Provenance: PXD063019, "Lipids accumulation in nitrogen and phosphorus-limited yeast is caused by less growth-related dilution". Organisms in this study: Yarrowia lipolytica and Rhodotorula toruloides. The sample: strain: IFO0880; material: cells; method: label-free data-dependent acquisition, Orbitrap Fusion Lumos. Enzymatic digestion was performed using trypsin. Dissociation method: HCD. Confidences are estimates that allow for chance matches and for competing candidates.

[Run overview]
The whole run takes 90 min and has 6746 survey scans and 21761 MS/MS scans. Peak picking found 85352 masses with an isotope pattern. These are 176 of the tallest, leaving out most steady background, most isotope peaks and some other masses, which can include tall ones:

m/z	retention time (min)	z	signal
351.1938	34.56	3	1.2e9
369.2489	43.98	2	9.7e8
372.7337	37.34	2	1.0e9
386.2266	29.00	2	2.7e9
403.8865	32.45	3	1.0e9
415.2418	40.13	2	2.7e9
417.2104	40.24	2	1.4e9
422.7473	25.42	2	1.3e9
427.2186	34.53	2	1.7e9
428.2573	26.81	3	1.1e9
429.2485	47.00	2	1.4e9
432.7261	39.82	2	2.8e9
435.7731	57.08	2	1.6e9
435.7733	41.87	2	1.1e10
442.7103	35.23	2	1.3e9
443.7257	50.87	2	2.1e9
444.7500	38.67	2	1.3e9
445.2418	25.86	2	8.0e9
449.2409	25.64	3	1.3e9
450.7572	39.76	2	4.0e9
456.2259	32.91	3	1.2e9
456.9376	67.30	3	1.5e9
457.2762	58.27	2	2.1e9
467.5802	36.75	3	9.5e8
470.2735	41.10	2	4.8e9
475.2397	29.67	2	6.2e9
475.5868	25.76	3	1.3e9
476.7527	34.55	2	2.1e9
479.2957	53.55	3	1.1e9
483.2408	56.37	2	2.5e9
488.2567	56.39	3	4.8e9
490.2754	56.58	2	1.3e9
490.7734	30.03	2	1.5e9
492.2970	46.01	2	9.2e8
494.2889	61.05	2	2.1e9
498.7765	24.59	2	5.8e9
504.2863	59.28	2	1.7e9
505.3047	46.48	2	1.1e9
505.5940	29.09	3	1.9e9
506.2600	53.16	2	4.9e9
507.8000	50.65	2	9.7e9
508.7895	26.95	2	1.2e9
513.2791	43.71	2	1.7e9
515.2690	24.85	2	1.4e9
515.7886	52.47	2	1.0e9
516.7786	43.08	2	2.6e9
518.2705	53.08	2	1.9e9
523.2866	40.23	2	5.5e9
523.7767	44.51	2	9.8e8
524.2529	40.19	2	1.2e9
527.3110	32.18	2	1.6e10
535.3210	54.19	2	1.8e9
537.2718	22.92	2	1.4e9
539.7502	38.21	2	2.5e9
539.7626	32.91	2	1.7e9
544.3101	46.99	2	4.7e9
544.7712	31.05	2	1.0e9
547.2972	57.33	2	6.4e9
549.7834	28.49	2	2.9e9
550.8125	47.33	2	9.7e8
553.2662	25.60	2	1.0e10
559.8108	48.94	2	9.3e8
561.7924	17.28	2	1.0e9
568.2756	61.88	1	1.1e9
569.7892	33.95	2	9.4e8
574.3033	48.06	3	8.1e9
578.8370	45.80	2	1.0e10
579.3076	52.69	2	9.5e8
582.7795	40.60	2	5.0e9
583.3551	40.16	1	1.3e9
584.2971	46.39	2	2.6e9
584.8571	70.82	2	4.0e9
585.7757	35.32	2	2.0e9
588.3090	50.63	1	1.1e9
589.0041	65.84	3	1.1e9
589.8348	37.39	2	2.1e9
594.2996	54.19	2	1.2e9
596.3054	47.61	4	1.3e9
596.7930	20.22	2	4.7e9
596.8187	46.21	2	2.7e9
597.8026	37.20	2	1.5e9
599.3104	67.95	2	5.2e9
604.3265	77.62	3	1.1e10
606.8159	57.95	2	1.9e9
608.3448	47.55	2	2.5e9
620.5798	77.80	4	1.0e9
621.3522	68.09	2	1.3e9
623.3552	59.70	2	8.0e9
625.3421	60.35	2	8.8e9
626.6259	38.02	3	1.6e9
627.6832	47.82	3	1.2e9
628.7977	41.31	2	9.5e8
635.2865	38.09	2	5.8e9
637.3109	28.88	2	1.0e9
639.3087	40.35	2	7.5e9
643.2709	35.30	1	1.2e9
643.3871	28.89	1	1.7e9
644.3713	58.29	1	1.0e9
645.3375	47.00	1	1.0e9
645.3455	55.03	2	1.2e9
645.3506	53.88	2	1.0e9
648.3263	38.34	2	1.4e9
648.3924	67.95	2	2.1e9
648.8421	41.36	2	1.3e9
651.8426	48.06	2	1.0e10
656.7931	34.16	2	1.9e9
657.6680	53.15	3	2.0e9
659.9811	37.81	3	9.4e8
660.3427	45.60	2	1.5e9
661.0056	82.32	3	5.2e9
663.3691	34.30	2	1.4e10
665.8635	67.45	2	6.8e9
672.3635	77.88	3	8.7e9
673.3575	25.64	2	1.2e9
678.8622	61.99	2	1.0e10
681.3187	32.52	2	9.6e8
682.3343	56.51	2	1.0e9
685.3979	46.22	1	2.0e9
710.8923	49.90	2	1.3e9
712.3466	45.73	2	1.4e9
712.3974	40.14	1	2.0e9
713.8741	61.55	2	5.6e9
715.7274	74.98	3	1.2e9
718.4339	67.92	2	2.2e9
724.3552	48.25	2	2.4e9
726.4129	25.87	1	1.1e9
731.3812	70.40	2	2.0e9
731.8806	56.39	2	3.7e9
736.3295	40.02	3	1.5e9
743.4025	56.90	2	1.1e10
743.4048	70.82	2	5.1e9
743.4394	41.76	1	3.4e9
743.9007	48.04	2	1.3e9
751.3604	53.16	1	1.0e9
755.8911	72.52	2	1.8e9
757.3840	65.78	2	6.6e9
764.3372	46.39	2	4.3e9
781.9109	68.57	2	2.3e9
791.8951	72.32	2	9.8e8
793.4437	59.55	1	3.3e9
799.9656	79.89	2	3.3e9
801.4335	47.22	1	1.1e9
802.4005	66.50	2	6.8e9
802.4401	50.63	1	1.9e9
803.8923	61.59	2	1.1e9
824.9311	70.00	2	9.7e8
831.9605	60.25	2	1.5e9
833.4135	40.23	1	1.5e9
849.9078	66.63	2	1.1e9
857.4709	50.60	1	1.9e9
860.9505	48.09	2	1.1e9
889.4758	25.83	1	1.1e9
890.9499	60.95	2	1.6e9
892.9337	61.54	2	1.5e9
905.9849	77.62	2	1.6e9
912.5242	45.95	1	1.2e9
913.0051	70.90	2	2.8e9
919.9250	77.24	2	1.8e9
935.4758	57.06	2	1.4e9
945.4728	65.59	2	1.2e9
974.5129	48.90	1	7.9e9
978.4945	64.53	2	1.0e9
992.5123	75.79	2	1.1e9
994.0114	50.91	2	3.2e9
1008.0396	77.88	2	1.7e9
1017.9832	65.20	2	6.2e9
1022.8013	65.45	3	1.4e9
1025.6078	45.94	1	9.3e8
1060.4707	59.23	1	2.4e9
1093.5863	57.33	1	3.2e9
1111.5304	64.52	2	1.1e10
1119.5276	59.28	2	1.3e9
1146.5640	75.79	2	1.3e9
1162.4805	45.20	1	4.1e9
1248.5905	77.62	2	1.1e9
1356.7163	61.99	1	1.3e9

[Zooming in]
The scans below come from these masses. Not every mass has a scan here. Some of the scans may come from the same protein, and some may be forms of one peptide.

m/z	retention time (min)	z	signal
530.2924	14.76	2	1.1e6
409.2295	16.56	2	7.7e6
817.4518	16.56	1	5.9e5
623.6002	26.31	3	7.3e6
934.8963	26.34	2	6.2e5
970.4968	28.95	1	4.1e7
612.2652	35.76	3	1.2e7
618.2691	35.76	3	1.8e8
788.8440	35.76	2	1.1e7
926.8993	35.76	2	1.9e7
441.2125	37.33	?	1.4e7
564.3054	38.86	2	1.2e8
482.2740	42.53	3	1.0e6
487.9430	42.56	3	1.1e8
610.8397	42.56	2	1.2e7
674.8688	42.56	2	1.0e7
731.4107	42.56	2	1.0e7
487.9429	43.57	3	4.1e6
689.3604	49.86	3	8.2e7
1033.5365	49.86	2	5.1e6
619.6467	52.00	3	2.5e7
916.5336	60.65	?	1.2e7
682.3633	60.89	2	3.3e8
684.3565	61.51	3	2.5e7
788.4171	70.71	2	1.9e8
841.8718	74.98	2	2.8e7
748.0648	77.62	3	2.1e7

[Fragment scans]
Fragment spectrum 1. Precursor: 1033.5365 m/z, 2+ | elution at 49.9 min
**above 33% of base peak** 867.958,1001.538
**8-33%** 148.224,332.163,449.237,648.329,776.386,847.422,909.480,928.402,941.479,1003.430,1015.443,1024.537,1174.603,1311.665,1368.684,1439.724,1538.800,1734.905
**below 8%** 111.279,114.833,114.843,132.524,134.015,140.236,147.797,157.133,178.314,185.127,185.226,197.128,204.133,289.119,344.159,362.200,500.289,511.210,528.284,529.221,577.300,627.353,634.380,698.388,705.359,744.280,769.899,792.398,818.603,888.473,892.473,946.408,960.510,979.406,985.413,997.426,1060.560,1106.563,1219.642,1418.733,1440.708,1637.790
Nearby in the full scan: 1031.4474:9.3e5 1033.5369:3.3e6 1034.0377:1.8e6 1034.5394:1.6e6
What it could be: {"AIM[Oxidation]PVVAGHDVIAQAQSGTGK": "99%"}
Source protein: ATP-dependent RNA helicase eIF4A (FGENESH: predicted gene_4.63, A0A0K3CGW5)
Assignments: [(157.133, "a2"), (185.127, "b2"), (197.128, "internal PV"), (204.133, "y2"), (332.163, "b3"), (362.200, "y4"), (449.237, "y5"), (500.289, "a5"), (528.284, "b5"), (577.300, "y6"), (627.353, "b6"), (648.329, "y7"), (698.388, "b7"), (769.899, "y16^2"), (776.386, "y8"), (847.422, "y9"), (867.958, "y18^2"), (892.473, "b9"), (909.480, "y19-64^2"), (941.479, "y19^2"), (960.510, "y10"), (1001.538, "p-64^2"), (1024.537, "p-18^2"), (1106.563, "b11"), (1174.603, "y12"), (1219.642, "b12"), (1311.665, "y13"), (1368.684, "y14"), (1418.733, "b14"), (1439.724, "y15"), (1538.800, "y16"), (1734.905, "y18")]

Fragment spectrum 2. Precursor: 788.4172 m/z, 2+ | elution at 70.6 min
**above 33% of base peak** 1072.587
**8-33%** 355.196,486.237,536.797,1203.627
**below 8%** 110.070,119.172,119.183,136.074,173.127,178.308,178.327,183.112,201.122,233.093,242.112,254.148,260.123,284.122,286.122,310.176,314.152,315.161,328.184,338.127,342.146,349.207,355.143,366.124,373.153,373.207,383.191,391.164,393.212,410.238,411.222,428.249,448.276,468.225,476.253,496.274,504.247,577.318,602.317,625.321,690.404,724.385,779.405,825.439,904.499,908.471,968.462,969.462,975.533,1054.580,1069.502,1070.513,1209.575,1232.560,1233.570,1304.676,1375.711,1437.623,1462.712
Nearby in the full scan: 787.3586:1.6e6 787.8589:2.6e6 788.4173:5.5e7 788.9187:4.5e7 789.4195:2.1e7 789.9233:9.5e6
What it could be: {"LSATMPADVLEVTTK": "99%"}
Source protein: ATP-dependent RNA helicase eIF4A (FGENESH: predicted gene_4.63, A0A0K3CGW5)
Assignments: [(173.127, "a2"), (183.112, "b2-18"), (201.122, "b2"), (233.093, "internal TM"), (242.112, "internal SAT-18"), (254.148, "b3-18"), (260.123, "internal SAT"), (284.122, "internal PAD"), (328.184, "internal DVL"), (349.207, "y3"), (355.196, "b4-18"), (373.207, "b4"), (383.191, "internal PADV"), (391.164, "internal SATM"), (448.276, "y4"), (476.253, "a5"), (486.237, "b5-18"), (496.274, "internal PADVL"), (504.247, "b5"), (536.797, "y10^2"), (577.318, "y5"), (602.317, "y11^2"), (625.321, "internal PADVLE"), (690.404, "y6"), (779.405, "p-18^2"), (904.499, "y8"), (975.533, "y9"), (1054.580, "y10-18"), (1072.587, "y10"), (1203.627, "y11"), (1304.676, "y12"), (1375.711, "y13")]

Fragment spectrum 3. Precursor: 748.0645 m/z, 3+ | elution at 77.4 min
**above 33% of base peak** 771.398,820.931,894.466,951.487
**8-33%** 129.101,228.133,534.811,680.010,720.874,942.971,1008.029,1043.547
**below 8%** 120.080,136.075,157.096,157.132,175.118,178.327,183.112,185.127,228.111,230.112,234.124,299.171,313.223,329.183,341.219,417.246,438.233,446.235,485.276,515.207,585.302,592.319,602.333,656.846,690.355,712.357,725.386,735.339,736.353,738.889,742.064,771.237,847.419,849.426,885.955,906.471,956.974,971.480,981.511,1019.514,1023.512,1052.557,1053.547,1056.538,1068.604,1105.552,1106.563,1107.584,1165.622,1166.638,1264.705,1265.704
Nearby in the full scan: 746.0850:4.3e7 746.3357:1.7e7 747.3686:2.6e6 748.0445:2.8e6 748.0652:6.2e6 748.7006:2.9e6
What it could be: {"GVAINFVTQEDVPALRDIER": "99%"}
Source protein: ATP-dependent RNA helicase eIF4A (FGENESH: predicted gene_4.63, A0A0K3CGW5)
Assignments: [(120.080, "imm F"), (129.101, "a2"), (157.096, "b2"), (157.132, "internal AI-28"), (175.118, "y1"), (185.127, "internal AI"), (228.133, "b3"), (230.112, "internal TQ"), (299.171, "internal AIN"), (313.223, "a4"), (329.183, "internal VTQ"), (341.219, "b4"), (417.246, "y3"), (438.233, "b5-17"), (485.276, "y8^2"), (534.811, "y9^2"), (585.302, "b6-17"), (592.319, "y10^2"), (602.333, "b6"), (656.846, "y11^2"), (712.357, "y12-17^2"), (720.874, "y12^2"), (742.064, "p-18^3"), (771.398, "y13^2"), (820.931, "y14^2"), (885.955, "y15-17^2"), (894.466, "y15^2"), (942.971, "y16-17^2"), (951.487, "y16^2"), (1008.029, "y17^2"), (1043.547, "y18^2"), (1068.604, "y9"), (1165.622, "y10-18")]

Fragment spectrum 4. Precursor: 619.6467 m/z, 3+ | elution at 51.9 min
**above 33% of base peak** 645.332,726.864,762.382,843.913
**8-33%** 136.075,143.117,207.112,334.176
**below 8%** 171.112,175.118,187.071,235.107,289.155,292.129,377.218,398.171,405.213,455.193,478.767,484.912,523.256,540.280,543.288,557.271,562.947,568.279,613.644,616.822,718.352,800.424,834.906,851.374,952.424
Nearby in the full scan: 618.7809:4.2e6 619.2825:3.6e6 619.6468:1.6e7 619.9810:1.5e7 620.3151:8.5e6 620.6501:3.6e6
What it could be: {"GIYAYGFERPSAIQQ[Deamidated]R": "50%", "GIYAYGFERPSAIQ[Deamidated]QR": "45%"}
The peaks do not settle the modification site.
Source protein: ATP-dependent RNA helicase eIF4A (FGENESH: predicted gene_4.63, A0A0K3CGW5)
Assignments, taking the likeliest candidate: [(136.075, "imm Y"), (143.117, "a2"), (171.112, "b2"), (175.118, "y1"), (207.112, "internal YA-28"), (235.107, "internal YA"), (292.129, "internal AYG"), (334.176, "b3"), (377.218, "a4"), (398.171, "internal YAY"), (405.213, "b4"), (455.193, "internal YAYG"), (478.767, "y8^2"), (540.280, "a5"), (543.288, "y9^2"), (562.947, "y14^3"), (568.279, "b5"), (613.644, "p-18^3"), (616.822, "y10^2"), (645.332, "y11^2"), (718.352, "y12-17^2"), (726.864, "y12^2"), (762.382, "y13^2"), (800.424, "y7"), (834.906, "y14-18^2"), (843.913, "y14^2")]

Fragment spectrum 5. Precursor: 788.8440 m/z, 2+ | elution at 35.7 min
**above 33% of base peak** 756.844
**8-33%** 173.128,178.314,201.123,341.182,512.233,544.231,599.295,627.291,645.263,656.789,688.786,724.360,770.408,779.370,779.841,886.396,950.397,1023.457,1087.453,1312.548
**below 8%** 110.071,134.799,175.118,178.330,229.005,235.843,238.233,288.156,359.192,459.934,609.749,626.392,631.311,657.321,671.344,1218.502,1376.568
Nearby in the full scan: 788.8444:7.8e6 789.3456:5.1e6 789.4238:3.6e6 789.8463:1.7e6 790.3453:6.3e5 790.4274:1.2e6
What it could be: {"TVSAMHGDM[Oxidation]EQAQR": "99%"}
Source protein: ATP-dependent RNA helicase eIF4A (FGENESH: predicted gene_4.63, A0A0K3CGW5)
Assignments: [(110.071, "imm H"), (173.128, "a2"), (175.118, "y1"), (201.123, "b2"), (288.156, "b3"), (341.182, "b4-18"), (359.192, "b4"), (512.233, "y9-64^2"), (544.231, "y9^2"), (599.295, "a6"), (609.749, "y10^2"), (627.291, "b6"), (631.311, "y5"), (645.263, "y11^2"), (656.789, "y12-64^2"), (688.786, "y12^2"), (756.844, "p-64^2"), (779.841, "p-18^2"), (886.396, "y8-64"), (950.397, "y8"), (1023.457, "y9-64"), (1087.453, "y9"), (1218.502, "y10"), (1376.568, "y12")]

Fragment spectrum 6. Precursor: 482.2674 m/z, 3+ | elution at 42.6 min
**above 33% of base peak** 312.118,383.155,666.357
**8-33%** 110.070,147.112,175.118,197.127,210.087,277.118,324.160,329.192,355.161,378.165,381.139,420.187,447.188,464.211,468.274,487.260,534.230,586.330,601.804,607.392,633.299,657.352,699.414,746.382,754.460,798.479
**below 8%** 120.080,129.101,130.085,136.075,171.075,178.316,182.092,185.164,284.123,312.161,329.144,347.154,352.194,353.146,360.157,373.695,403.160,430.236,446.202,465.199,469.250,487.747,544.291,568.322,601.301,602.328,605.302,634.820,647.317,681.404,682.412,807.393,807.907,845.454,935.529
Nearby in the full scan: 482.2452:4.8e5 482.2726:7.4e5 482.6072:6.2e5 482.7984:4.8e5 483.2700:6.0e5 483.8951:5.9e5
What it could be: {"LQ[Ammonia-loss]EGVHVIVGTPGR": "35%", "IQ[Ammonia-loss]EGVHVIVGTPGR": "10%"}
The I/L forms fit the peaks equally well.
Source protein: ATP-dependent RNA helicase eIF4A (FGENESH: predicted gene_4.63, A0A0K3CGW5), if the peptide is right
Assignments, taking the likeliest candidate: [(110.070, "imm H"), (175.118, "y1"), (197.127, "a2"), (312.161, "y3-17"), (324.160, "b6^2"), (329.192, "y3"), (373.695, "b7^2"), (430.236, "y4"), (468.274, "y9^2"), (469.250, "y5-18"), (487.260, "y5"), (568.322, "y6-18"), (586.330, "y6"), (602.328, "y12-17^2"), (647.317, "b6"), (657.352, "y13-18^2"), (666.357, "y13^2"), (681.404, "y7-18"), (699.414, "y7"), (746.382, "b7"), (798.479, "y8"), (935.529, "y9")]

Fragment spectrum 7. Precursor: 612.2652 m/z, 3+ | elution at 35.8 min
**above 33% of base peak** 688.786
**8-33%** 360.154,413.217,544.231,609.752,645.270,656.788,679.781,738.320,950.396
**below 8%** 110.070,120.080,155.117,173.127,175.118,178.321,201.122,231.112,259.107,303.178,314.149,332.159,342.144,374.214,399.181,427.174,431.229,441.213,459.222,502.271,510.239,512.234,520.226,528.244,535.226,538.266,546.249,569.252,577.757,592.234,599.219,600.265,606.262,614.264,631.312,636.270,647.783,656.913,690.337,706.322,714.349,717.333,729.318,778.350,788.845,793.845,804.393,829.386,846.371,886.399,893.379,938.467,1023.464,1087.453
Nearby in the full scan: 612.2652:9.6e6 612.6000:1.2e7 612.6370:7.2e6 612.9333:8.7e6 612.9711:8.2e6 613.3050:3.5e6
Relative to scan 5, this peptide measures about 258.10 Da heavier. The two peak together, so the shorter may have broken off the longer in the ion source. The peaks in common include that scan's y1, y5, y8, y9, y9^2, y10^2, y11^2 and y12^2. Moved by the same mass: scan 5's b2 to 459.222 (b4 here), b3 to 546.249 (b5 here).
What it could be: {"[Glu->pyro-Glu]-EFTVSAMHGDM[Oxidation]EQAQR": "70%"}
Source protein: ATP-dependent RNA helicase eIF4A (FGENESH: predicted gene_4.63, A0A0K3CGW5), if the peptide is right
Assignments: [(110.070, "imm H"), (120.080, "imm F"), (173.127, "internal TV-28"), (175.118, "y1"), (201.122, "internal TV"), (231.112, "a2"), (259.107, "b2"), (303.178, "y2"), (332.159, "a3"), (342.144, "b3-18"), (360.154, "b3"), (374.214, "y3"), (427.174, "internal SAMH"), (431.229, "a4"), (441.213, "b4-18"), (459.222, "b4"), (502.271, "y4"), (512.234, "y9-64^2"), (528.244, "b5-18"), (535.226, "y9-18^2"), (544.231, "y9^2"), (546.249, "b5"), (606.262, "p-18^3"), (609.752, "y10^2"), (631.312, "y5"), (636.270, "y11-18^2"), (645.270, "y11^2"), (656.788, "y12-64^2"), (679.781, "y12-18^2"), (688.786, "y12^2"), (706.322, "y13-64^2"), (714.349, "y6-64"), (729.318, "y13-18^2"), (738.320, "y13^2"), (778.350, "y6"), (788.845, "y14^2"), (886.399, "y8-64"), (893.379, "y7"), (950.396, "y8"), (1087.453, "y9")]

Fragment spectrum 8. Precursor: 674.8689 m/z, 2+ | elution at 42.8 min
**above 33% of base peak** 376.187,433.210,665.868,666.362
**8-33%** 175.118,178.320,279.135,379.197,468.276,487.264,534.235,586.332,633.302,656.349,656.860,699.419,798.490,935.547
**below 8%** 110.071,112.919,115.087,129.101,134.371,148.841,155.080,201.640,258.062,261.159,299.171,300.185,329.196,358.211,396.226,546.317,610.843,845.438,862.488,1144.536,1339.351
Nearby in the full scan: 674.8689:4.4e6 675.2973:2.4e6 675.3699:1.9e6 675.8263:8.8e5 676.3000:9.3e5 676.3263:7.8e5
What it could be: {"QEGVHVIVGTPGR": "99%"}
Source protein: ATP-dependent RNA helicase eIF4A (FGENESH: predicted gene_4.63, A0A0K3CGW5)
Assignments: [(110.071, "imm H"), (175.118, "y1"), (329.196, "y3"), (468.276, "y9^2"), (487.264, "y5"), (534.235, "b5-17"), (546.317, "y11^2"), (586.332, "y6"), (610.843, "y12^2"), (633.302, "b6-17"), (665.868, "p-18^2"), (666.362, "p-17^2"), (699.419, "y7"), (798.490, "y8"), (862.488, "b8"), (935.547, "y9")]

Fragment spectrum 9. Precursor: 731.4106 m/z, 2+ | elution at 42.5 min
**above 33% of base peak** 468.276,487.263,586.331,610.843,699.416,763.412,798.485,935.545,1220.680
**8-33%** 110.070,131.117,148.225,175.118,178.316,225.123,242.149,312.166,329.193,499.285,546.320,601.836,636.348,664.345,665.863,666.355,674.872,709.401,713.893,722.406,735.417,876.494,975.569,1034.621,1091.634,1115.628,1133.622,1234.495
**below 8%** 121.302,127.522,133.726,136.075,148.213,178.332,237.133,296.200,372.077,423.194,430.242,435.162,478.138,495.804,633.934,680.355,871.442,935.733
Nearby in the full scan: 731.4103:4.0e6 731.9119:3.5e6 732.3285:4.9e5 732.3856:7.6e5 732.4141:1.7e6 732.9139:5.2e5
Against scan 8, the neutral mass is about 113.08 Da heavier. The two peak together, so the shorter may have broken off the longer in the ion source. Shared peaks include that scan's y5, y6, y7, y8, y9, y9^2, y11^2 and y12^2. Moved by the same mass: scan 8's b8 to 975.569 (b9 here).
What it could be: {"LQEGVHVIVGTPGR": "95%"}
Source protein: ATP-dependent RNA helicase eIF4A (FGENESH: predicted gene_4.63, A0A0K3CGW5)
Assignments: [(110.070, "imm H"), (175.118, "y1"), (225.123, "b2-17"), (237.133, "internal VH"), (242.149, "b2"), (312.166, "y3-17"), (329.193, "y3"), (430.242, "y4"), (468.276, "y9^2"), (487.263, "y5"), (546.320, "y11^2"), (586.331, "y6"), (601.836, "y12-18^2"), (610.843, "y12^2"), (636.348, "a6"), (664.345, "b6"), (665.863, "y13-18^2"), (666.355, "y13-17^2"), (674.872, "y13^2"), (699.416, "y7"), (722.406, "p-18^2"), (735.417, "a7"), (763.412, "b7"), (798.485, "y8"), (876.494, "b8"), (935.545, "y9"), (975.569, "b9"), (1034.621, "y10"), (1091.634, "y11"), (1115.628, "b11-18"), (1133.622, "b11"), (1220.680, "y12")]

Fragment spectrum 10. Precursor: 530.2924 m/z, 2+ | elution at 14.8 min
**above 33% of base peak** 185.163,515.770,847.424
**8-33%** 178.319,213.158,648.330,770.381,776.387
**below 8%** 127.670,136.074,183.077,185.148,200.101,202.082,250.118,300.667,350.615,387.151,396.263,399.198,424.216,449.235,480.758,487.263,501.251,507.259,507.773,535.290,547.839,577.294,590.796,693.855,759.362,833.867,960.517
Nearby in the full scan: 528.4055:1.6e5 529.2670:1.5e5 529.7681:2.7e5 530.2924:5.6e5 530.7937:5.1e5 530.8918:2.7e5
Relative to scan 1, this peptide measures about 1006.49 Da lighter. Recurring here: that scan's y5, y6, y7, y8, y9 and y10. Shifted by that mass: scan 1's b12 to 213.158 (b2 here).
What it could be: {"VIAQAQSGTGK": "75%", "VLAQAQSGTGK": "25%"}
The I/L forms fit the peaks equally well.
Source protein: ATP-dependent RNA helicase eIF4A (FGENESH: predicted gene_4.63, A0A0K3CGW5)
Assignments, taking the likeliest candidate: [(185.163, "a2"), (200.101, "internal AQ"), (213.158, "b2"), (399.198, "internal AQAQ"), (424.216, "y9^2"), (449.235, "y5"), (480.758, "y10^2"), (577.294, "y6"), (648.330, "y7"), (759.362, "y8-17"), (776.387, "y8"), (847.424, "y9"), (960.517, "y10")]

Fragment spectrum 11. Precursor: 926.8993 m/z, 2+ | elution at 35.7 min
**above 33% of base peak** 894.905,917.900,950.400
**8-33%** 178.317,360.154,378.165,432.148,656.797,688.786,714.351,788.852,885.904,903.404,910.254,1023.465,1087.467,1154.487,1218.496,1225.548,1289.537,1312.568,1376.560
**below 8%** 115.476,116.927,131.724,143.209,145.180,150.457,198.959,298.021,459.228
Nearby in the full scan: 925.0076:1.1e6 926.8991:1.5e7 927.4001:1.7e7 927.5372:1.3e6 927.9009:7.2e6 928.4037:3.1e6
Against scan 5, the neutral mass is about 276.11 Da heavier. The two peak together, so the shorter may have broken off the longer in the ion source. The peaks in common include scan 5's y8, y9, y10, y12 and y12^2. Moved by the same mass: scan 5's b6 to 903.404 (b8 here).
What it could be: {"EFTVSAMHGDM[Oxidation]EQAQR": "90%"}
Source protein: ATP-dependent RNA helicase eIF4A (FGENESH: predicted gene_4.63, A0A0K3CGW5)
Assignments: [(360.154, "b3-18"), (378.165, "b3"), (459.228, "b4-18"), (688.786, "y12^2"), (714.351, "y6-64"), (788.852, "y14^2"), (894.905, "p-64^2"), (903.404, "b8"), (917.900, "p-18^2"), (950.400, "y8"), (1023.465, "y9-64"), (1087.467, "y9"), (1218.496, "y10"), (1289.537, "y11"), (1312.568, "y12-64"), (1376.560, "y12")]

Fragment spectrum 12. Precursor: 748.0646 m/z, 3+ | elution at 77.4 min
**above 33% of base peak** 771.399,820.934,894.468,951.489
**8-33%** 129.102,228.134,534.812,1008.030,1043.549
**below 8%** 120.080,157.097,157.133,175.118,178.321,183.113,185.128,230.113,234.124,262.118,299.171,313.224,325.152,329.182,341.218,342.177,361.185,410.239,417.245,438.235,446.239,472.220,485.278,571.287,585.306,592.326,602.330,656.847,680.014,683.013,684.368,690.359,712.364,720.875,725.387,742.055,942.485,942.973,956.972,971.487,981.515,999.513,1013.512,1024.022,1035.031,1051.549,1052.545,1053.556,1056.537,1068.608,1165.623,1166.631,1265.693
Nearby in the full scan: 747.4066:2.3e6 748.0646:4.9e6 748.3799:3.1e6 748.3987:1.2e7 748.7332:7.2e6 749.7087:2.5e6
The same precursor as scan 3 and at about the same time. Shared peaks include that scan's y11^2, y12^2, y13^2, y14^2, y15^2, y16^2, y17^2 and y18^2.
What it could be: {"GVAINFVTQEDVPALRDIER": "99%"}
Source protein: ATP-dependent RNA helicase eIF4A (FGENESH: predicted gene_4.63, A0A0K3CGW5)
Assignments: [(120.080, "imm F"), (129.102, "a2"), (157.097, "b2"), (157.133, "internal AI-28"), (175.118, "y1"), (185.128, "internal AI"), (228.134, "b3"), (230.113, "internal TQ"), (234.124, "internal NF-28"), (262.118, "internal NF"), (299.171, "internal AIN"), (313.224, "a4"), (329.182, "internal VTQ"), (341.218, "b4"), (361.185, "internal NFV"), (417.245, "y3"), (438.235, "b5-17"), (446.239, "internal AINF"), (485.278, "y8^2"), (534.812, "y9^2"), (585.306, "b6-17"), (592.326, "y10^2"), (602.330, "b6"), (656.847, "y11^2"), (684.368, "b7-17"), (712.364, "y12-17^2"), (720.875, "y12^2"), (742.055, "p-18^3"), (771.399, "y13^2"), (820.934, "y14^2"), (894.468, "y15^2"), (942.485, "y16-18^2"), (942.973, "y16-17^2"), (951.489, "y16^2"), (999.513, "y17-17^2"), (1008.030, "y17^2"), (1035.031, "y18-17^2"), (1043.549, "y18^2"), (1068.608, "y9"), (1165.623, "y10-18"), (1166.631, "y10-18 M+1")]

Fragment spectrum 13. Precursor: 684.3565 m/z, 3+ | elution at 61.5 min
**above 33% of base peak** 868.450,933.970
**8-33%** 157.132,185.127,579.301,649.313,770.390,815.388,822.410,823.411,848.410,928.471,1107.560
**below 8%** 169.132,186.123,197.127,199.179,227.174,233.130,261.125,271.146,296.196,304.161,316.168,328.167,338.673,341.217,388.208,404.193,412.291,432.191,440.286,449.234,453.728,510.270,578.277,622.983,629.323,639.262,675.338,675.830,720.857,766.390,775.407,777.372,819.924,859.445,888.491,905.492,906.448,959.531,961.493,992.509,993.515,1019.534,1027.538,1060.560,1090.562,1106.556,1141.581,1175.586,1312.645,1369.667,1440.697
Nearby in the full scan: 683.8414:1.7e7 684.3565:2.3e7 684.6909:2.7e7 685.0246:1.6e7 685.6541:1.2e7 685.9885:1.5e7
Against scan 1, this peptide measures about 15.01 Da lighter. Shared peaks include that scan's b2 and y5. Shifted by that mass, divided by the ion's charge: that scan's y19^2 to 933.970.
What it could be: {"AIMPVVAGHDVIAQAQ[Deamidated]SGTGK": "99%"}
Source protein: ATP-dependent RNA helicase eIF4A (FGENESH: predicted gene_4.63, A0A0K3CGW5)
Assignments: [(157.132, "a2"), (169.132, "internal PV-28"), (185.127, "b2"), (186.123, "y2-18"), (197.127, "internal PV"), (296.196, "internal PVV"), (316.168, "b3"), (328.167, "internal MPV"), (449.234, "y5"), (578.277, "y6"), (579.301, "y18^3"), (622.983, "y19^3"), (649.313, "y7"), (720.857, "y15^2"), (770.390, "y16^2"), (777.372, "y8"), (819.924, "y17^2"), (848.410, "y9"), (859.445, "y18-18^2"), (868.450, "y18^2"), (933.970, "y19^2"), (961.493, "y10"), (1060.560, "y11"), (1090.562, "b11"), (1175.586, "y12"), (1312.645, "y13"), (1369.667, "y14"), (1440.697, "y15")]

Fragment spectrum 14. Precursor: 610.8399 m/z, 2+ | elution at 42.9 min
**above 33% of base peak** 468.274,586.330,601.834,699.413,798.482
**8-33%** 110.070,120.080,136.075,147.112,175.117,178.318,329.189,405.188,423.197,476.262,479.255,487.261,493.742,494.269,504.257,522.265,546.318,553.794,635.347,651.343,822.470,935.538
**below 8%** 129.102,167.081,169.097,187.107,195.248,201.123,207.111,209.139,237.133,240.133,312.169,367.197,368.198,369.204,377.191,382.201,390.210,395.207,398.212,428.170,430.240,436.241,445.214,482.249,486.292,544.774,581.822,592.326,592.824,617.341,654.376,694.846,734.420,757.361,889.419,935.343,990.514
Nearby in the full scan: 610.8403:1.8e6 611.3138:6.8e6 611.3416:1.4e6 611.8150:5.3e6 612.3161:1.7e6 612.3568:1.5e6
Against scan 8, this peptide measures about 128.06 Da lighter. The two peak together, so the shorter may have broken off the longer in the ion source. Recurring here: scan 8's y3, y5, y6, y7, y8, y9, y9^2 and y11^2. Moved by the same mass: that scan's b8 to 734.420 (b7 here).
What it could be: {"EGVHVIVGTPGR": "99%"}
Source protein: ATP-dependent RNA helicase eIF4A (FGENESH: predicted gene_4.63, A0A0K3CGW5)
Assignments: [(110.070, "imm H"), (175.117, "y1"), (209.139, "internal VH-28"), (237.133, "internal VH"), (312.169, "y3-17"), (329.189, "y3"), (405.188, "b4-18"), (423.197, "b4"), (430.240, "y4"), (468.274, "y9^2"), (487.261, "y5"), (494.269, "a5"), (504.257, "b5-18"), (522.265, "b5"), (546.318, "y11^2"), (586.330, "y6"), (601.834, "p-18^2"), (617.341, "b6-18"), (635.347, "b6"), (699.413, "y7"), (734.420, "b7"), (798.482, "y8"), (935.538, "y9")]

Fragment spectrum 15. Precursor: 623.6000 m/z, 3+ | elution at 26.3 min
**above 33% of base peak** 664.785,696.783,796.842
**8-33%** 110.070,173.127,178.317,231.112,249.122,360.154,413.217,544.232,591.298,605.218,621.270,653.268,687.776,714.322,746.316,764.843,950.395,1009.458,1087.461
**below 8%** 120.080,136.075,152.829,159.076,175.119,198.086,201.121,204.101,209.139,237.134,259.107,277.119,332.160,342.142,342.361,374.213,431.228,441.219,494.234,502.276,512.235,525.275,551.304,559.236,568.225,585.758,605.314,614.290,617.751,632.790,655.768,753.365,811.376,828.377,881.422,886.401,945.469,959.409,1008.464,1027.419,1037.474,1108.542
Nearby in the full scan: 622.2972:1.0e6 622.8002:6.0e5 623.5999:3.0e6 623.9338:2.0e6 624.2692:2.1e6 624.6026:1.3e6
Relative to scan 11, this peptide measures about 15.99 Da heavier. The peaks in common include scan 11's y8 and y9. Shifted by that mass, divided by the ion's charge: that scan's y12^2 to 696.783, y14^2 to 796.842.
What it could be: {"EFTVSAM[Oxidation]HGDM[Oxidation]EQAQR": "99%"}
Source protein: ATP-dependent RNA helicase eIF4A (FGENESH: predicted gene_4.63, A0A0K3CGW5)
Assignments: [(110.070, "imm H"), (120.080, "imm F"), (159.076, "internal SA"), (173.127, "internal TV-28"), (175.119, "y1"), (201.121, "internal TV"), (249.122, "a2"), (259.107, "b2-18"), (277.119, "b2"), (360.154, "b3-18"), (374.213, "y3"), (502.276, "y4"), (512.235, "y9-64^2"), (544.232, "y9^2"), (614.290, "y5-17"), (617.751, "y10^2"), (621.270, "y11-64^2"), (653.268, "y11^2"), (664.785, "y12-64^2"), (687.776, "y12-18^2"), (696.783, "y12^2"), (714.322, "y13-64^2"), (746.316, "y13^2"), (764.843, "y14-64^2"), (796.842, "y14^2"), (886.401, "y8-64"), (950.395, "y8"), (1087.461, "y9")]

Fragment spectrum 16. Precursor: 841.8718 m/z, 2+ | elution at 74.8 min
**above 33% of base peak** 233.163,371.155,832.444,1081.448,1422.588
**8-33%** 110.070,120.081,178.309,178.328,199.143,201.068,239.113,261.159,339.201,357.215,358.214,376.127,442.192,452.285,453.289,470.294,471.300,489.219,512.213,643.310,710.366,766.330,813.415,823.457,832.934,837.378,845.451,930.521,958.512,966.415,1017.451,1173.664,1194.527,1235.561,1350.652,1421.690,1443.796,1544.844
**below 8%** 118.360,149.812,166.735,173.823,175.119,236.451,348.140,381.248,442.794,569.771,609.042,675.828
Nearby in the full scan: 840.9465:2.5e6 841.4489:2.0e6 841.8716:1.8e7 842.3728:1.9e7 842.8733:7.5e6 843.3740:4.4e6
What it could be: {"IFC[Nethylmaleimide]LDEADEM[Oxidation]LSR": "99%"}
Source protein: ATP-dependent RNA helicase eIF4A (FGENESH: predicted gene_4.63, A0A0K3CGW5)
Assignments: [(120.081, "imm F"), (175.119, "y1"), (233.163, "a2"), (261.159, "b2"), (358.214, "y3-17"), (489.219, "b3"), (766.330, "y6"), (837.378, "y7"), (966.415, "y8"), (1017.451, "y9-64"), (1081.448, "y9"), (1194.527, "y10"), (1422.588, "y11")]

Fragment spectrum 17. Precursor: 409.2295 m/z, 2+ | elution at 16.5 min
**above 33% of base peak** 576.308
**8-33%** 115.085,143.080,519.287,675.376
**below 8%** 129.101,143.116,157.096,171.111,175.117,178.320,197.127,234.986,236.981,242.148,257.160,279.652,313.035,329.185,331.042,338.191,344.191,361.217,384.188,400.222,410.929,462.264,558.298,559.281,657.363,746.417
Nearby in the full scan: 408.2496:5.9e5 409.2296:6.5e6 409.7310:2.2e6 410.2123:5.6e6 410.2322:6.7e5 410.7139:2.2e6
What it could be: {"AAVGGTSVR": "99%"}
Source protein: ATP-dependent RNA helicase eIF4A (FGENESH: predicted gene_4.63, A0A0K3CGW5)
Assignments: [(115.085, "a2"), (129.101, "internal VG-28"), (143.080, "b2"), (143.116, "internal AV-28"), (157.096, "internal VG"), (171.111, "internal AV"), (175.117, "y1"), (242.148, "b3"), (257.160, "y2-17"), (279.652, "y6-18^2"), (329.185, "y7-18^2"), (338.191, "y7^2"), (344.191, "y3-17"), (361.217, "y3"), (400.222, "p-18^2"), (462.264, "y4"), (519.287, "y5"), (558.298, "y6-18"), (559.281, "y6-17"), (576.308, "y6"), (657.363, "y7-18"), (675.376, "y7"), (746.417, "y8")]

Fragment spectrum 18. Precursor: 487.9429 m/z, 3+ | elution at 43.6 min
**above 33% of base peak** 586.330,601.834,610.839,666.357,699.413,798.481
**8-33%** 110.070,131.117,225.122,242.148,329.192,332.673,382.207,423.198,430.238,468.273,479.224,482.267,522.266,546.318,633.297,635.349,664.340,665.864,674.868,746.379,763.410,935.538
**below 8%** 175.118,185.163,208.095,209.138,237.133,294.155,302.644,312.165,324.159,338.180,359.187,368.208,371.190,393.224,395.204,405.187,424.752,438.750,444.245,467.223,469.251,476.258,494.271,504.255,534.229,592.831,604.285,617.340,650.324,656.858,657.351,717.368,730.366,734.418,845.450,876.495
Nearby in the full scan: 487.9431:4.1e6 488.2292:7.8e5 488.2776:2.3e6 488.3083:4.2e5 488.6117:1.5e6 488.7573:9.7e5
The same neutral mass as scan 9, at another charge. Shared peaks include that scan's y6, y7, y8, y9, y9^2, y11^2, y12^2 and y13^2.
What it could be: {"LQEGVHVIVGTPGR": "95%"}
Source protein: ATP-dependent RNA helicase eIF4A (FGENESH: predicted gene_4.63, A0A0K3CGW5)
Assignments: [(110.070, "imm H"), (175.118, "y1"), (209.138, "internal VH-28"), (225.122, "b2-17"), (237.133, "internal VH"), (242.148, "b2"), (294.155, "internal GVH"), (312.165, "y3-17"), (324.159, "b6-17^2"), (329.192, "y3"), (332.673, "b6^2"), (371.190, "b3"), (382.207, "b7^2"), (393.224, "internal GVHV"), (423.198, "internal EGVH"), (430.238, "y4"), (438.750, "b8^2"), (468.273, "y9^2"), (469.251, "y5-18"), (482.267, "p-17^3"), (546.318, "y11^2"), (586.330, "y6"), (601.834, "y12-18^2"), (610.839, "y12^2"), (635.349, "b13-18^2"), (664.340, "b6"), (665.864, "y13-18^2"), (666.357, "y13-17^2"), (674.868, "y13^2"), (699.413, "y7"), (746.379, "b7-17"), (763.410, "b7"), (798.481, "y8"), (876.495, "b8"), (935.538, "y9")]

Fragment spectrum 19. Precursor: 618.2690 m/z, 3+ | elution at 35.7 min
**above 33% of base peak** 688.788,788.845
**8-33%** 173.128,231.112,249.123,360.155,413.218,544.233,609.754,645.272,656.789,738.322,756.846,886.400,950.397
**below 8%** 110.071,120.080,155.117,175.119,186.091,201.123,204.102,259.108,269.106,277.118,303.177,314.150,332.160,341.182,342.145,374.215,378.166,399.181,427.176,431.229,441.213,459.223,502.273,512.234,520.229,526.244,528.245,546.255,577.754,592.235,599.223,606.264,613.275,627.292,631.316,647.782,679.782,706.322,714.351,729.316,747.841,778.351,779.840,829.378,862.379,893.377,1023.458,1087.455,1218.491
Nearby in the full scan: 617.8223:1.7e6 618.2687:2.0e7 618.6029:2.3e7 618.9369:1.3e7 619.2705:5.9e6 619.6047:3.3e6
Same neutral mass as scan 11, at another charge and at about the same time. The peaks in common include scan 11's b3, y8, y9, y10, y12^2 and y14^2.
What it could be: {"EFTVSAMHGDM[Oxidation]EQAQR": "99%"}
Source protein: ATP-dependent RNA helicase eIF4A (FGENESH: predicted gene_4.63, A0A0K3CGW5)
Assignments: [(110.071, "imm H"), (120.080, "imm F"), (173.128, "internal TV-28"), (175.119, "y1"), (201.123, "internal TV"), (249.123, "a2"), (259.108, "b2-18"), (269.106, "internal MH"), (277.118, "b2"), (303.177, "y2"), (360.155, "b3-18"), (374.215, "y3"), (378.166, "b3"), (427.176, "internal SAMH"), (459.223, "b4-18"), (502.273, "y4"), (512.234, "y9-64^2"), (544.233, "y9^2"), (546.255, "b5-18"), (577.754, "y10-64^2"), (609.754, "y10^2"), (613.275, "y11-64^2"), (631.316, "y5"), (645.272, "y11^2"), (656.789, "y12-64^2"), (679.782, "y12-18^2"), (688.788, "y12^2"), (706.322, "y13-64^2"), (714.351, "y6-64"), (729.316, "y13-18^2"), (738.322, "y13^2"), (756.846, "y14-64^2"), (778.351, "y6"), (779.840, "y14-18^2"), (788.845, "y14^2"), (829.378, "y7-64"), (862.379, "y15^2"), (886.400, "y8-64"), (893.377, "y7"), (950.397, "y8"), (1023.458, "y9-64"), (1087.455, "y9"), (1218.491, "y10")]

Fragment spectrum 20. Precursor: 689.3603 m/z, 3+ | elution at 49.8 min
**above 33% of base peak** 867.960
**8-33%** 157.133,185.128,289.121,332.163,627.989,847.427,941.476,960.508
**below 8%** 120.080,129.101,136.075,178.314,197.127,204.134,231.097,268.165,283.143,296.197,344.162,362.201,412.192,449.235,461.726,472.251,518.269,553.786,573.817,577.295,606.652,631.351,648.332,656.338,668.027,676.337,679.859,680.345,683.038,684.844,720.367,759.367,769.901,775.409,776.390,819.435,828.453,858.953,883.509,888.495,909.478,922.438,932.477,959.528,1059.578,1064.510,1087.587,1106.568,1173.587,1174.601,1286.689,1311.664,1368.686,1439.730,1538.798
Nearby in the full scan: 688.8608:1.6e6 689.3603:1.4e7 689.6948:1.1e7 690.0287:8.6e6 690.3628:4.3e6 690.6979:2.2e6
Same neutral mass as scan 1, in a different charge state and at about the same time. Recurring here: that scan's y12, y13, y14, y15, y16, y16^2, y18^2 and y19^2.
What it could be: {"AIM[Oxidation]PVVAGHDVIAQAQSGTGK": "99%"}
Source protein: ATP-dependent RNA helicase eIF4A (FGENESH: predicted gene_4.63, A0A0K3CGW5)
Assignments: [(129.101, "y1-18"), (157.133, "a2"), (185.128, "b2"), (197.127, "internal PV"), (204.134, "y2"), (268.165, "b3-64"), (296.197, "internal PVV"), (332.163, "b3"), (344.162, "internal M[Oxidation]PV"), (362.201, "y4"), (449.235, "y5"), (472.251, "y10-17^2"), (553.786, "b11^2"), (577.295, "y6"), (627.989, "y19^3"), (648.332, "y7"), (656.338, "y13^2"), (668.027, "p-64^3"), (676.337, "y14-17^2"), (684.844, "y14^2"), (720.367, "y15^2"), (759.367, "y8-17"), (769.901, "y16^2"), (776.390, "y8"), (819.435, "y17^2"), (847.427, "y9"), (858.953, "y18-18^2"), (867.960, "y18^2"), (909.478, "y19-64^2"), (932.477, "y19-18^2"), (941.476, "y19^2"), (960.508, "y10"), (1059.578, "y11"), (1106.568, "b11"), (1174.601, "y12"), (1311.664, "y13"), (1368.686, "y14"), (1439.730, "y15"), (1538.798, "y16")]

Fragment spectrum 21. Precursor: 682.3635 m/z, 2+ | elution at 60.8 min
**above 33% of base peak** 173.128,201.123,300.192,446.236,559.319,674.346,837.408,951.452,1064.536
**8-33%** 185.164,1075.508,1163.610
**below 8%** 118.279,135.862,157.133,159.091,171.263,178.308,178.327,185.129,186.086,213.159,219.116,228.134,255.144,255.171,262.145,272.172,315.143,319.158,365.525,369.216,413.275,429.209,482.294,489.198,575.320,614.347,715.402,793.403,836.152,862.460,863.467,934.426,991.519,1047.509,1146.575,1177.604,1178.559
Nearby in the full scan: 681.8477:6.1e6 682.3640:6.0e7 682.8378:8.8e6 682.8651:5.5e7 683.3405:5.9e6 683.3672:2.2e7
What it could be: {"SLVINYDLPSSR": "99%"}
Source protein: ATP-dependent RNA helicase eIF4A (FGENESH: predicted gene_4.63, A0A0K3CGW5)
Assignments: [(173.128, "a2"), (185.164, "internal LV-28"), (201.123, "b2"), (213.159, "internal LV"), (228.134, "internal IN"), (300.192, "b3"), (413.275, "b4"), (429.209, "y4-17"), (446.236, "y4"), (559.319, "y5"), (674.346, "y6"), (837.408, "y7"), (934.426, "y8-17"), (951.452, "y8"), (1047.509, "y9-17"), (1064.536, "y9"), (1146.575, "y10-17"), (1163.610, "y10")]

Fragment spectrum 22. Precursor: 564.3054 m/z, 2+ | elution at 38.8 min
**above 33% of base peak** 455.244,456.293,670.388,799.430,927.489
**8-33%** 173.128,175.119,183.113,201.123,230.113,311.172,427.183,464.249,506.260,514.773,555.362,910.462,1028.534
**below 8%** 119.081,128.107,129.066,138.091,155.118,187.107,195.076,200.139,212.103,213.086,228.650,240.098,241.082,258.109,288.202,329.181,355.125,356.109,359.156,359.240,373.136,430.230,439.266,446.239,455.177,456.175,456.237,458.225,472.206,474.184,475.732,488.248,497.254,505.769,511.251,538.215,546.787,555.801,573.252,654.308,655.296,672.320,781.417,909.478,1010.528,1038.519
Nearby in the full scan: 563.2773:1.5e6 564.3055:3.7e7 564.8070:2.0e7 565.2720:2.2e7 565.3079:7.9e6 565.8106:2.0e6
What it could be: {"VTQEDVPALR": "99%"}
Source protein: ATP-dependent RNA helicase eIF4A (FGENESH: predicted gene_4.63, A0A0K3CGW5)
Assignments: [(173.128, "a2"), (175.119, "y1"), (183.113, "b2-18"), (201.123, "b2"), (212.103, "internal TQ-18"), (230.113, "internal TQ"), (240.098, "internal QE-18"), (258.109, "internal QE"), (288.202, "y2"), (311.172, "b3-18"), (329.181, "b3"), (355.125, "internal QED-18"), (359.156, "internal TQE"), (359.240, "y3"), (373.136, "internal QED"), (430.230, "a4"), (439.266, "y4-17"), (455.244, "y8-18^2"), (456.293, "y4"), (458.225, "b4"), (464.249, "y8^2"), (472.206, "internal QEDV"), (474.184, "internal TQED"), (505.769, "y9-18^2"), (506.260, "y9-17^2"), (514.773, "y9^2"), (555.362, "y5"), (573.252, "b5"), (654.308, "b6-18"), (655.296, "b6-17"), (670.388, "y6"), (672.320, "b6"), (781.417, "y7-18"), (799.430, "y7"), (909.478, "y8-18"), (910.462, "y8-17"), (927.489, "y8"), (1010.528, "y9-18"), (1028.534, "y9")]

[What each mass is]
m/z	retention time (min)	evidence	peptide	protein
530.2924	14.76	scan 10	VIAQAQSGTGK (I or L uncertain)	ATP-dependent RNA helicase eIF4A (A0A0K3CGW5)
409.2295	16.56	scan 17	AAVGGTSVR	ATP-dependent RNA helicase eIF4A (A0A0K3CGW5)
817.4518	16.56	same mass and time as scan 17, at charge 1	AAVGGTSVR	ATP-dependent RNA helicase eIF4A (A0A0K3CGW5)
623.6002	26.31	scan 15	EFTVSAM[Oxidation]HGDM[Oxidation]EQAQR	ATP-dependent RNA helicase eIF4A (A0A0K3CGW5)
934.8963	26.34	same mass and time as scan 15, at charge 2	EFTVSAM[Oxidation]HGDM[Oxidation]EQAQR	ATP-dependent RNA helicase eIF4A (A0A0K3CGW5)
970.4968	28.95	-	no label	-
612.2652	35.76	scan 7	[Glu->pyro-Glu]-EFTVSAMHGDM[Oxidation]EQAQR (uncertain)	ATP-dependent RNA helicase eIF4A (A0A0K3CGW5), if the peptide is right
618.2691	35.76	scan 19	EFTVSAMHGDM[Oxidation]EQAQR	ATP-dependent RNA helicase eIF4A (A0A0K3CGW5)
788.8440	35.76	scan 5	TVSAMHGDM[Oxidation]EQAQR	ATP-dependent RNA helicase eIF4A (A0A0K3CGW5)
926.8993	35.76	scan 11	EFTVSAMHGDM[Oxidation]EQAQR	ATP-dependent RNA helicase eIF4A (A0A0K3CGW5)
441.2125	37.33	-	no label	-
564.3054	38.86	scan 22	VTQEDVPALR	ATP-dependent RNA helicase eIF4A (A0A0K3CGW5)
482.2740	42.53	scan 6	LQ[Ammonia-loss]EGVHVIVGTPGR (only a guess)	ATP-dependent RNA helicase eIF4A (A0A0K3CGW5), if the peptide is right
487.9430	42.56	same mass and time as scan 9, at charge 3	LQEGVHVIVGTPGR	ATP-dependent RNA helicase eIF4A (A0A0K3CGW5)
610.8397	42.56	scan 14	EGVHVIVGTPGR	ATP-dependent RNA helicase eIF4A (A0A0K3CGW5)
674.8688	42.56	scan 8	QEGVHVIVGTPGR	ATP-dependent RNA helicase eIF4A (A0A0K3CGW5)
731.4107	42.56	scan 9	LQEGVHVIVGTPGR	ATP-dependent RNA helicase eIF4A (A0A0K3CGW5)
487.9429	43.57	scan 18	LQEGVHVIVGTPGR	ATP-dependent RNA helicase eIF4A (A0A0K3CGW5)
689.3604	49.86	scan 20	AIM[Oxidation]PVVAGHDVIAQAQSGTGK	ATP-dependent RNA helicase eIF4A (A0A0K3CGW5)
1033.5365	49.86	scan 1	AIM[Oxidation]PVVAGHDVIAQAQSGTGK	ATP-dependent RNA helicase eIF4A (A0A0K3CGW5)
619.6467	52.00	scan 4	GIYAYGFERPSAIQQ[Deamidated]R (site uncertain)	ATP-dependent RNA helicase eIF4A (A0A0K3CGW5)
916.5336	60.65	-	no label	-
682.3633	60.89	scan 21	SLVINYDLPSSR	ATP-dependent RNA helicase eIF4A (A0A0K3CGW5)
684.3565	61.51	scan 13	AIMPVVAGHDVIAQAQ[Deamidated]SGTGK	ATP-dependent RNA helicase eIF4A (A0A0K3CGW5)
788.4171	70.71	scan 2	LSATMPADVLEVTTK	ATP-dependent RNA helicase eIF4A (A0A0K3CGW5)
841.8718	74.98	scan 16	IFC[Nethylmaleimide]LDEADEM[Oxidation]LSR	ATP-dependent RNA helicase eIF4A (A0A0K3CGW5)
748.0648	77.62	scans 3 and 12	GVAINFVTQEDVPALRDIER	ATP-dependent RNA helicase eIF4A (A0A0K3CGW5)

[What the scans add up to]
- Scans 1, 2, 3, 4, 5, 8, 9, 10, 11, 12, 13, 14, 15, 16, 17, 18, 19, 20, 21 and 22: 14 peptides of ATP-dependent RNA helicase eIF4A (FGENESH: predicted gene_4.63, A0A0K3CGW5). These scans cover residues 57-93, 144-152, 158-171, 188-200, 222-236, 306-321, 352-363 and 380-399 of its 416 residues. Scans 6 and 7 may belong here too.